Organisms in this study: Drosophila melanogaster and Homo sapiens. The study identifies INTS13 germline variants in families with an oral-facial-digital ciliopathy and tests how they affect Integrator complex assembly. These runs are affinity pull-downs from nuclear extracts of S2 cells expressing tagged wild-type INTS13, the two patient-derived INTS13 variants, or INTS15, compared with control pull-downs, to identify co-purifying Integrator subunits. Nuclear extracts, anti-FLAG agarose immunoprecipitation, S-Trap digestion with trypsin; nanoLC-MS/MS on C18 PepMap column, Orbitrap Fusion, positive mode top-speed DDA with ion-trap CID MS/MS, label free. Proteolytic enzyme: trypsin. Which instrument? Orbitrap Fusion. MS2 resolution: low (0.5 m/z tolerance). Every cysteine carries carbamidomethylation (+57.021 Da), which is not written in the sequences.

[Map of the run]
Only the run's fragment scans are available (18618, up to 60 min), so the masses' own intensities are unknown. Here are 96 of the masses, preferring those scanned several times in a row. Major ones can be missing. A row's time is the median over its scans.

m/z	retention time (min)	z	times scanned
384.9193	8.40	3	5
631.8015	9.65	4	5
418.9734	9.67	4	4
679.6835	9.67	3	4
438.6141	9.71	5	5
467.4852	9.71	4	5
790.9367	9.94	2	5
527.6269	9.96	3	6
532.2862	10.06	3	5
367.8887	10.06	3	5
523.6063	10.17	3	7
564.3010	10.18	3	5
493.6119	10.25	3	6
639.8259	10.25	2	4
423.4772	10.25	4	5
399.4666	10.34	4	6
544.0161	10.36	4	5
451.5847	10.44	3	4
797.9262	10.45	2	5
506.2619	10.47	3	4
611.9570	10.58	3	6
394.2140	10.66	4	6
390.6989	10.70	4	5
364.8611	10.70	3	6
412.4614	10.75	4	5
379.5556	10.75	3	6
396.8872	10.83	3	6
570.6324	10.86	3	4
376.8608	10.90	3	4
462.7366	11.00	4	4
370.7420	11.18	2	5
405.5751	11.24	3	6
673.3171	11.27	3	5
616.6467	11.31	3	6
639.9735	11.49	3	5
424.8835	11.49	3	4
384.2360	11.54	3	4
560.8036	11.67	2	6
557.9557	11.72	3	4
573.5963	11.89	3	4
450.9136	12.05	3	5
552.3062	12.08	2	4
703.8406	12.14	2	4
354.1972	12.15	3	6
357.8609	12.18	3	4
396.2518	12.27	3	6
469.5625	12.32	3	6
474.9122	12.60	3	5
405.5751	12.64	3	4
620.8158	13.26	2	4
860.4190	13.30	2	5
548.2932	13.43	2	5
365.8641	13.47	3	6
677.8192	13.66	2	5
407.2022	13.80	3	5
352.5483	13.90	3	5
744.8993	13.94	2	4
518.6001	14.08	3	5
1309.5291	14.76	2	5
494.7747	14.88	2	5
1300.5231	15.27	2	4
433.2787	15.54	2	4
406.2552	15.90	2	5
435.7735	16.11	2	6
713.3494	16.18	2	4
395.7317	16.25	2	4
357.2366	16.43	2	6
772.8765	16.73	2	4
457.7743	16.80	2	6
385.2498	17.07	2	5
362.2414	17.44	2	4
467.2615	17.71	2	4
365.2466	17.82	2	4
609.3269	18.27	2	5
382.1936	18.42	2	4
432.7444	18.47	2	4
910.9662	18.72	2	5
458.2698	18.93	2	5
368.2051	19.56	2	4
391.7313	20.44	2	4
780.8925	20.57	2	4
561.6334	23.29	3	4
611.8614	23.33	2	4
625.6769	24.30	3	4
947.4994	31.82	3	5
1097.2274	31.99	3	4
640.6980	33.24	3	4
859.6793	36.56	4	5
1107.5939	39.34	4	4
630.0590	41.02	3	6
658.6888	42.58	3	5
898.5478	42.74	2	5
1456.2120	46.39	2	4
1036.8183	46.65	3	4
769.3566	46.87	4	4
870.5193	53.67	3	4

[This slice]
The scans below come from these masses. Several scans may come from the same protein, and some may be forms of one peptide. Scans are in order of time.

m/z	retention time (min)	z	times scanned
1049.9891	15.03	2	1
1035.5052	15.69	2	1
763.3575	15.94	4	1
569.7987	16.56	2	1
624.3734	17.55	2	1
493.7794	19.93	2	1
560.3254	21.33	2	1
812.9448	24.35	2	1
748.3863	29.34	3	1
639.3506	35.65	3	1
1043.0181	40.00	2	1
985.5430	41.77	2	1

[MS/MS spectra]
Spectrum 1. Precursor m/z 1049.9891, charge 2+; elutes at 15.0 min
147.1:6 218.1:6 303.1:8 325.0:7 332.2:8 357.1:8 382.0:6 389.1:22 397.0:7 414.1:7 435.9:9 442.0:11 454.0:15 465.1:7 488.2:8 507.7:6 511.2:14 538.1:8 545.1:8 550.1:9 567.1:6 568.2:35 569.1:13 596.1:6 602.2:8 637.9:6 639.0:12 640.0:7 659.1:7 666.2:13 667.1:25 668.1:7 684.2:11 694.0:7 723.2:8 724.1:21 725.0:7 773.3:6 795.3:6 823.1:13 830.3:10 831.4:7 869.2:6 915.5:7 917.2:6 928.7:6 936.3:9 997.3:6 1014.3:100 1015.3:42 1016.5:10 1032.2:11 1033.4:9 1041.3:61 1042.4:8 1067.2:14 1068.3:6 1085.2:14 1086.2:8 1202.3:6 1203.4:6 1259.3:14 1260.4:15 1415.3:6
Shortlist: {"QGGGGGGGGVGVGGMPSGGGGGGVGNAK": "99%"}
Source protein: Discs overgrown protein kinase (dco, O76324)
Identified fragments: y1 = 147.1; y2 = 218.1; y3 = 332.2; b5 = 357.1; y4 = 389.1; b6-NH3 = 397.0; b6 = 414.1; b7-NH3 = 454.0; y5 = 488.2; y6 = 545.1; b9-H2O = 567.1; y7 = 602.2; y8 = 659.1; b10-H2O = 666.2; b10-NH3 = 667.1; b10-NH3 13C = 668.1; b10 = 684.2; b11-H2O = 723.2; b11-NH3 = 724.1; b11-NH3 13C = 725.0; y10 = 773.3; b12-NH3 = 823.1; y11 = 830.3; y11 13C = 831.4; a13 = 869.2; y12 = 917.2; b14-H2O = 936.3; y13-NH3 = 997.3; y13 = 1014.3; y13 13C = 1015.3; parent-H2O(2+) = 1041.3; b15 = 1085.2; b15 13C = 1086.2; y15 = 1202.3; y16 = 1259.3

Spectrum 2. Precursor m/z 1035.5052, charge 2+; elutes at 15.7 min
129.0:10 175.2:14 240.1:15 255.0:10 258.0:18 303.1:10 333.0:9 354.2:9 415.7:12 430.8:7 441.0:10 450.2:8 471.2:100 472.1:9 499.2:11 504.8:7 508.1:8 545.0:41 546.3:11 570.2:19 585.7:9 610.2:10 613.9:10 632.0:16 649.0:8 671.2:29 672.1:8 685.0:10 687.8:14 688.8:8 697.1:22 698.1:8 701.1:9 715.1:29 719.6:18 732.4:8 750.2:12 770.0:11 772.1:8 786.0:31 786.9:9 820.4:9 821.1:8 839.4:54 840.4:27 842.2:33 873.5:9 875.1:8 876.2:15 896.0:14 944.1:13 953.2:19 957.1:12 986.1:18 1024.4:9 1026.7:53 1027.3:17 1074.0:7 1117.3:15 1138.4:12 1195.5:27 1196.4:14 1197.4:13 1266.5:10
Shortlist: {"(ac)-MEQNSTAAGNANPATVPAKR": "99%"}
Source protein: RE19335p (CG17493, Q8SXJ8)
Identified fragments: y2 = 303.1; b3 = 430.8; y4 = 471.2; y4 13C = 472.1; b4 = 545.0; y5 = 570.2; b5 = 632.0; y6 = 671.2; y6 13C = 672.1; b6-H2O = 715.1; b7-H2O = 786.0; b7-H2O 13C = 786.9; y17(2+) = 820.4; y8 = 839.4; y8 13C = 840.4; b8 = 875.1; y10 = 1024.4; parent-H2O(2+) = 1026.7; b11 = 1117.3; y11 = 1138.4; y12 = 1195.5; y12 13C = 1196.4; y13 = 1266.5

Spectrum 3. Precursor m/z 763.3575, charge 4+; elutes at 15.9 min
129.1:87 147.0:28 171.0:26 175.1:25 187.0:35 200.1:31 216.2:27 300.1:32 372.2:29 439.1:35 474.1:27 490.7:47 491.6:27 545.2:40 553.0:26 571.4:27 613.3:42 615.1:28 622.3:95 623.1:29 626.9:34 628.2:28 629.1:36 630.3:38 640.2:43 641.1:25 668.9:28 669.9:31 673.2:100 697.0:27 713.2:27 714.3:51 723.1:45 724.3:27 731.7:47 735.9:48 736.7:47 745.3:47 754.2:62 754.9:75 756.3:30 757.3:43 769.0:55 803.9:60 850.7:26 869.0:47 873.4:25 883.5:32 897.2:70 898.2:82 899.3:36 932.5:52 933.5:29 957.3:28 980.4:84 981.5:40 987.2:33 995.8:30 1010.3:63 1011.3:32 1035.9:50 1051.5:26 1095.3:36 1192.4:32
Shortlist: {"SEFHQDENEAGAEGSAAKPDPPIGAATPTR": "99%"}
Source protein: Microcephalin, isoform D (MCPH1, E1JH39)
Identified fragments: y1 = 175.1; y4 = 474.1; y5 = 545.2; y20(3+) = 622.3; b5 = 629.1; y7 = 673.2; y17(2+) = 803.9; y26(3+) = 850.7; b7 = 873.4; y9 = 883.5; y20(2+) = 932.5; y10 = 980.4; y10 13C = 981.5; b8 = 987.2; b20(2+) = 1035.9

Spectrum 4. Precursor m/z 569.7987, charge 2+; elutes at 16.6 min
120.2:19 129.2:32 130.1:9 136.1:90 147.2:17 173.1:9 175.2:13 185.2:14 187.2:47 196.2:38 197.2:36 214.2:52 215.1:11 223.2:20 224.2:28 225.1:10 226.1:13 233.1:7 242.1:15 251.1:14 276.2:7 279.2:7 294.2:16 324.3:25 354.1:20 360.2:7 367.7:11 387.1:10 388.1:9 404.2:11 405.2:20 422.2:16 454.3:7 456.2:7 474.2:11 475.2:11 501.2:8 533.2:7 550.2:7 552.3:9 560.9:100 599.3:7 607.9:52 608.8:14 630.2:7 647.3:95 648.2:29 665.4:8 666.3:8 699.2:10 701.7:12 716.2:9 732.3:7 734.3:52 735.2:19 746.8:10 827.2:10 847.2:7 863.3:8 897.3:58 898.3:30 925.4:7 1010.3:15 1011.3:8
Shortlist: {"QLYSPQQFK": "99%"}
Source protein: Activator 1 subunit 5 (RfC3, Q9VKW3)
Identified fragments: imm F = 120.2; y1-H2O = 129.2; imm Y = 136.1; y1 = 147.2; a2 = 214.2; b2-H2O = 224.2; b2 = 242.1; y2-H2O = 276.2; y2 = 294.2; y5(2+) = 324.3; y6(2+) = 367.7; b3-H2O = 387.1; y3-H2O = 404.2; b3 = 405.2; y3 = 422.2; b4-H2O = 474.2; y4-NH3 = 533.2; y4 = 550.2; parent-H2O(2+) = 560.9; y5-NH3 = 630.2; y5 = 647.3; y5 13C = 648.2; b6-H2O = 699.2; y6-H2O = 716.2; y6 = 734.3; y6 13C = 735.2; b7-H2O = 827.2; y7 = 897.3; y7 13C = 898.3; y8 = 1010.3; y8 13C = 1011.3

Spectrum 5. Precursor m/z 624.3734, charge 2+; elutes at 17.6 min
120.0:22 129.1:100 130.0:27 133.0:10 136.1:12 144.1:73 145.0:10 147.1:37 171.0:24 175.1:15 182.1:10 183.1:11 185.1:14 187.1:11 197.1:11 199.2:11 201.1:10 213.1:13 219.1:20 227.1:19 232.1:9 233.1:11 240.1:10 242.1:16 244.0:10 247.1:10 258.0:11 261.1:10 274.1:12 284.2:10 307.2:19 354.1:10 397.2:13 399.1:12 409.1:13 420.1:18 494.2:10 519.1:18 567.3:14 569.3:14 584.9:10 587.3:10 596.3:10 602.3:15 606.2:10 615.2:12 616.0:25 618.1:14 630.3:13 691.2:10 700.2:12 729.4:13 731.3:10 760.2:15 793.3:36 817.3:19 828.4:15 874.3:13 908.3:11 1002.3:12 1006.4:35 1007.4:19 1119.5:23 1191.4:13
Shortlist: {"KLSTSIVVLCK": "99%"}
Source protein: Discs overgrown protein kinase (dco, O76324)
Identified fragments: y1-H2O = 129.1; y1 = 147.1; b2 = 242.1; y2 = 307.2; y3 = 420.1; y4 = 519.1; parent-H2O(2+) = 615.2; y5 = 618.1; b6 = 630.3; b7 = 729.4; y6 = 731.3; b8 = 828.4; y9 = 1006.4; y9 13C = 1007.4; y10 = 1119.5

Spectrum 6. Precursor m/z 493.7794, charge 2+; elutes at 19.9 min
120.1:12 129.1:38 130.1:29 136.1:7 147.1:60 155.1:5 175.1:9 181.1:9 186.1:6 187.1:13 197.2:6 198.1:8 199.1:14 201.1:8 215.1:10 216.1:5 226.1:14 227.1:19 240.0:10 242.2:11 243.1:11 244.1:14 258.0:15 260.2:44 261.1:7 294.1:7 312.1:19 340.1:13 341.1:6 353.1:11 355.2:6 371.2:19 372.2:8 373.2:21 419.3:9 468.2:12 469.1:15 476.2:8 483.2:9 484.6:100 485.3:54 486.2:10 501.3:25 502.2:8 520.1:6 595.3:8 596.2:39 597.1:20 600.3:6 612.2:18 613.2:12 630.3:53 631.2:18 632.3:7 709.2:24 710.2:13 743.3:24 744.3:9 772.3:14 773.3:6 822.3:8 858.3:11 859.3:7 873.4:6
Shortlist: {"QDIEQILK": "99%"}
Source protein: Activator 1 subunit 5 (RfC3, Q9VKW3)
Identified fragments: y1-H2O = 129.1; y1 = 147.1; b2-H2O = 226.1; b2-NH3 = 227.1; y2-H2O = 242.2; y2-NH3 = 243.1; b2 = 244.1; y2 = 260.2; b3-NH3 = 340.1; y3-H2O = 355.2; y3 = 373.2; b4-H2O = 468.2; b4-NH3 = 469.1; parent-H2O(2+) = 484.6; y4 = 501.3; y4 13C = 502.2; b5-H2O = 596.2; b5-H2O 13C = 597.1; y5 = 630.3; y5 13C = 631.2; b6-H2O = 709.2; b6-H2O 13C = 710.2; y6 = 743.3; y6 13C = 744.3

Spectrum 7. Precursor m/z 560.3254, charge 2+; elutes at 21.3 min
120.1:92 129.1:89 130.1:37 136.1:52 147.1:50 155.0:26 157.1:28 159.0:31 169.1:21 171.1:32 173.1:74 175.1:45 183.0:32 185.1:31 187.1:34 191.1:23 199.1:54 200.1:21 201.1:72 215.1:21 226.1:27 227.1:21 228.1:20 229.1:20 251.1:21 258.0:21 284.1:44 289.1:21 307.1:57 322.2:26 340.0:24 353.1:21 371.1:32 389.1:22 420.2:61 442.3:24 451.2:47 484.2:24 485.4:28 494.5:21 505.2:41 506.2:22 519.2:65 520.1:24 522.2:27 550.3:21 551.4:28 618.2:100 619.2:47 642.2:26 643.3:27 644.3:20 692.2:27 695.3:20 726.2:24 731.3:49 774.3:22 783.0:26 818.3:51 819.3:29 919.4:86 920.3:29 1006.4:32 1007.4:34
Relative to scan 5, this peptide measures about 128.10 Da lighter. The peaks in common include scan 5's y1, y2, y3, y4, y5, y6 and y9.
Shortlist: {"LSTSIVVLCK": "99%"}
Source protein: Discs overgrown protein kinase (dco, O76324)
Identified fragments: y1-H2O = 129.1; y1 = 147.1; a2 = 173.1; b2-H2O = 183.0; b2 = 201.1; b3-H2O = 284.1; y2-H2O = 289.1; y2 = 307.1; b4-H2O = 371.1; b4 = 389.1; y3 = 420.2; b5-H2O = 484.2; y4 = 519.2; y4 13C = 520.1; parent-H2O(2+) = 551.4; y5 = 618.2; y5 13C = 619.2; y6 = 731.3; y7 = 818.3; y7 13C = 819.3; y8 = 919.4; y8 13C = 920.3; y9 = 1006.4

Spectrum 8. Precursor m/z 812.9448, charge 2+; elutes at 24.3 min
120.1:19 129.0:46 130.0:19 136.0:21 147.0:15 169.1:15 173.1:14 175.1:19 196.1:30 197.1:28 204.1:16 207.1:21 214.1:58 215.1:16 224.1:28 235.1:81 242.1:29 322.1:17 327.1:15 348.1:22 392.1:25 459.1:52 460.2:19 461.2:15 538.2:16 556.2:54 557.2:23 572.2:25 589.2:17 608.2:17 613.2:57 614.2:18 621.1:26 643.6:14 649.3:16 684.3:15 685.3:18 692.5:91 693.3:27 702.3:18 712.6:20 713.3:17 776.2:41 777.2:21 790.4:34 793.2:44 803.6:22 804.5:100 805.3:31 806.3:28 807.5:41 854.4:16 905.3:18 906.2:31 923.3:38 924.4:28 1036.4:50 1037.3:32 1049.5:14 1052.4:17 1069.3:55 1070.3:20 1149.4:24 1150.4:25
Shortlist: {"QLPHLLFYGPPGTGK": "99%"}
Source protein: Activator 1 subunit 5 (RfC3, Q9VKW3)
Identified fragments: imm F = 120.1; y1-H2O = 129.0; imm Y = 136.0; y1 = 147.0; y2 = 204.1; a2 = 214.1; b2-H2O = 224.1; b2 = 242.1; b3-NH3 = 322.1; y5 = 459.1; y5 13C = 460.2; y6-H2O = 538.2; y6 = 556.2; y6 13C = 557.2; b5-NH3 = 572.2; b5 = 589.2; y7 = 613.2; y7 13C = 614.2; y12(2+) = 643.6; b6-H2O = 684.3; b6-NH3 = 685.3; y13(2+) = 692.5; b6 = 702.3; y8 = 776.2; y8 13C = 777.2; y9 = 923.3; y9 13C = 924.4; y10 = 1036.4; y10 13C = 1037.3; b9-NH3 = 1052.4; y11 or b10-NH3 = 1149.4

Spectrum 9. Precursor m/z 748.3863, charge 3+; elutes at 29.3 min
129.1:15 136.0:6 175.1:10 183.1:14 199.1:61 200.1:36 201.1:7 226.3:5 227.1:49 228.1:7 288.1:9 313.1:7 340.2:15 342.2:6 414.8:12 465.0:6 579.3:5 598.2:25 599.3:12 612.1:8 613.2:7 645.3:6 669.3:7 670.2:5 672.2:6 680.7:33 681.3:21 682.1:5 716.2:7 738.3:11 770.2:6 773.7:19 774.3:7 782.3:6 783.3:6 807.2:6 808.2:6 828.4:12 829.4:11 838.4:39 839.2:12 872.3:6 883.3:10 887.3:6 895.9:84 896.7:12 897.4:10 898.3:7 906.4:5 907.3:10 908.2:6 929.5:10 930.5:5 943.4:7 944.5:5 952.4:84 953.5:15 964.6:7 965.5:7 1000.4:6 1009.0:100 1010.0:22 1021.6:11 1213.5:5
Shortlist: {"LIILDEADAMTNDAQNALRR": "99%"}
Source protein: Activator 1 subunit 5 (RfC3, Q9VKW3)
Identified fragments: y1 = 175.1; a2 = 199.1; b2 = 227.1; y2-H2O = 313.1; b3 = 340.2; y7(2+) = 414.8; y11(2+) = 645.3; a6 = 669.3; y12(2+) = 680.7; y13(2+) = 738.3; y14(2+) = 773.7; y7 = 828.4; y15(2+) = 838.4; b8 = 883.3; y16(2+) = 895.9; y8 = 943.4; y8 13C = 944.5; y17(2+) = 952.4; y18(2+) = 1009.0

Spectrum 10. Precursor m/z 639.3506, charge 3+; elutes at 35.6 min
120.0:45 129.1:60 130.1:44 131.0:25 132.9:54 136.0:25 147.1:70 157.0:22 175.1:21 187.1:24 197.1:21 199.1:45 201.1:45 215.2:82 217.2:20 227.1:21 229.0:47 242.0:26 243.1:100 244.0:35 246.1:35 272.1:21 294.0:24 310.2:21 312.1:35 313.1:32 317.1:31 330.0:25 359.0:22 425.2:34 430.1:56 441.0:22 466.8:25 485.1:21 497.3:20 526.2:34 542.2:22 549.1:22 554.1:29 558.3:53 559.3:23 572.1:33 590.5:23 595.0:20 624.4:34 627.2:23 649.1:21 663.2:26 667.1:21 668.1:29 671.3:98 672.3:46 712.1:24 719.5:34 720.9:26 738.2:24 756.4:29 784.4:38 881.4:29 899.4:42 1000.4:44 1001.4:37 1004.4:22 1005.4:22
Shortlist: {"ELIESIACTDLLQLAVK": "99%"}
Source protein: Chromosome transmission fidelity 4 (Ctf4, Q494K2)
Identified fragments: y1 = 147.1; a2 = 215.2; b2 = 243.1; y2 = 246.1; y3 = 317.1; y4 = 430.1; b4 = 485.1; b5-H2O = 554.1; y5 = 558.3; y5 13C = 559.3; b5 = 572.1; y6 = 671.3; y6 13C = 672.3; b7-H2O = 738.2; b7 = 756.4; y7 = 784.4; y8 = 899.4; y9 = 1000.4

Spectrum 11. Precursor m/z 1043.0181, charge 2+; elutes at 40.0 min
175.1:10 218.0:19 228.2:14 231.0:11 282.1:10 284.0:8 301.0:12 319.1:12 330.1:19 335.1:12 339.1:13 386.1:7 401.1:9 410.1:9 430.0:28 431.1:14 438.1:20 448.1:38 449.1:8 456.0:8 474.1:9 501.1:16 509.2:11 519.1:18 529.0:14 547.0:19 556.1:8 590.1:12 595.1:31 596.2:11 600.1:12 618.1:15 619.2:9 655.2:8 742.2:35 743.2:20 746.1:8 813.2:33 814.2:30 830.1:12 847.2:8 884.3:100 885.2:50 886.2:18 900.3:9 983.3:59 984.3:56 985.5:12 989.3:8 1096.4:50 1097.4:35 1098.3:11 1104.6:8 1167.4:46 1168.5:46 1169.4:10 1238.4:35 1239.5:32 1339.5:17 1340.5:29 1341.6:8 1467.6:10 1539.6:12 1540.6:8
Shortlist: {"GCTEVAQTAALVAAFFICR": "98%"}
Source protein: Activator 1 subunit 5 (RfC3, Q9VKW3)
Identified fragments: y1 = 175.1; b2 = 218.0; b3-H2O = 301.0; b3 = 319.1; y2 = 335.1; b4-H2O or y3-H2O = 430.0; y3 = 448.1; y3 13C = 449.1; a5 = 519.1; b5-H2O = 529.0; b5 = 547.0; a6 = 590.1; y4 = 595.1; y4 13C = 596.2; b6-H2O = 600.1; b6 = 618.1; y5 = 742.2; y5 13C = 743.2; b7 = 746.1; y6 = 813.2; b8-NH3 = 830.1; b8 = 847.2; y7 = 884.3; y7 13C = 885.2; b9-H2O = 900.3; y8 = 983.3; b10 = 989.3; y9 = 1096.4; y9 13C = 1097.4; y10 = 1167.4; y11 = 1238.4; y11 13C = 1239.5; y12 = 1339.5; y13 = 1467.6

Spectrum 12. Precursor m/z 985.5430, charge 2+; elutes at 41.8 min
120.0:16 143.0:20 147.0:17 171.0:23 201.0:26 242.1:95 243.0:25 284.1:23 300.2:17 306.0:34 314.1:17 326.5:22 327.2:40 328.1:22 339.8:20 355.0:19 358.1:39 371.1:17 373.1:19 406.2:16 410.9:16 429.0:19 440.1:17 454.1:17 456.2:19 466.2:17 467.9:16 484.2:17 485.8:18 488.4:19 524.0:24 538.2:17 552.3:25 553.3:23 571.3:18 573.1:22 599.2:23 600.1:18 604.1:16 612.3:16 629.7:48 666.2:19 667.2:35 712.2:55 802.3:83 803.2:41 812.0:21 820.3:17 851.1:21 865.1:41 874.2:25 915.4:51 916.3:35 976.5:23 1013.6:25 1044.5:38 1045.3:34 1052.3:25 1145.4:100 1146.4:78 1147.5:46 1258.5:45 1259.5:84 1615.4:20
Shortlist: {"GLALEDIITELHLFVMR": "99%"}
Source protein: Activator 1 subunit 5 (RfC3, Q9VKW3)
Identified fragments: imm F = 120.0; a2 = 143.0; b2 = 171.0; b3 = 242.1; y2 = 306.0; a4 = 327.2; b4 = 355.0; a5 = 456.2; b5-H2O = 466.2; b5 = 484.2; y4 = 552.3; y9(2+) = 573.1; b6 = 599.2; y10(2+) = 629.7; b7 = 712.2; y6 = 802.3; y6 13C = 803.2; y14(2+) = 865.1; y7 = 915.4; y7 13C = 916.3; parent-H2O(2+) = 976.5; y8 = 1044.5; y9 = 1145.4; y9 13C = 1146.4; y10 = 1258.5

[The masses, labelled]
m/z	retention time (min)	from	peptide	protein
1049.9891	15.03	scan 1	QGGGGGGGGVGVGGMPSGGGGGGVGNAK	dco
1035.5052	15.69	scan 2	(ac)-MEQNSTAAGNANPATVPAKR	RE19335p (Q8SXJ8)
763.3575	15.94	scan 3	SEFHQDENEAGAEGSAAKPDPPIGAATPTR	MCPH1
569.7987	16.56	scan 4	QLYSPQQFK	RfC3
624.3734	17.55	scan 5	KLSTSIVVLCK	dco
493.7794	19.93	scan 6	QDIEQILK	RfC3
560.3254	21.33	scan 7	LSTSIVVLCK	dco
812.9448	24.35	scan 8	QLPHLLFYGPPGTGK	RfC3
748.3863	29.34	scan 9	LIILDEADAMTNDAQNALRR	RfC3
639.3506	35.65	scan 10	ELIESIACTDLLQLAVK	Ctf4
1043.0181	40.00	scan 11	GCTEVAQTAALVAAFFICR	RfC3
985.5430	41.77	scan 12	GLALEDIITELHLFVMR	RfC3

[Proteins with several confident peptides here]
- Scans 1, 5 and 7: 3 peptides of Discs overgrown protein kinase (dco, O76324). These scans cover residues 232-242 and 413-440 of its 440 residues.
- Scans 4, 6, 8, 9, 11 and 12: 6 peptides of Activator 1 subunit 5 (RfC3, Q9VKW3). These scans cover residues 43-57, 67-75, 112-131, 236-243, 266-282 and 307-325 of its 332 residues.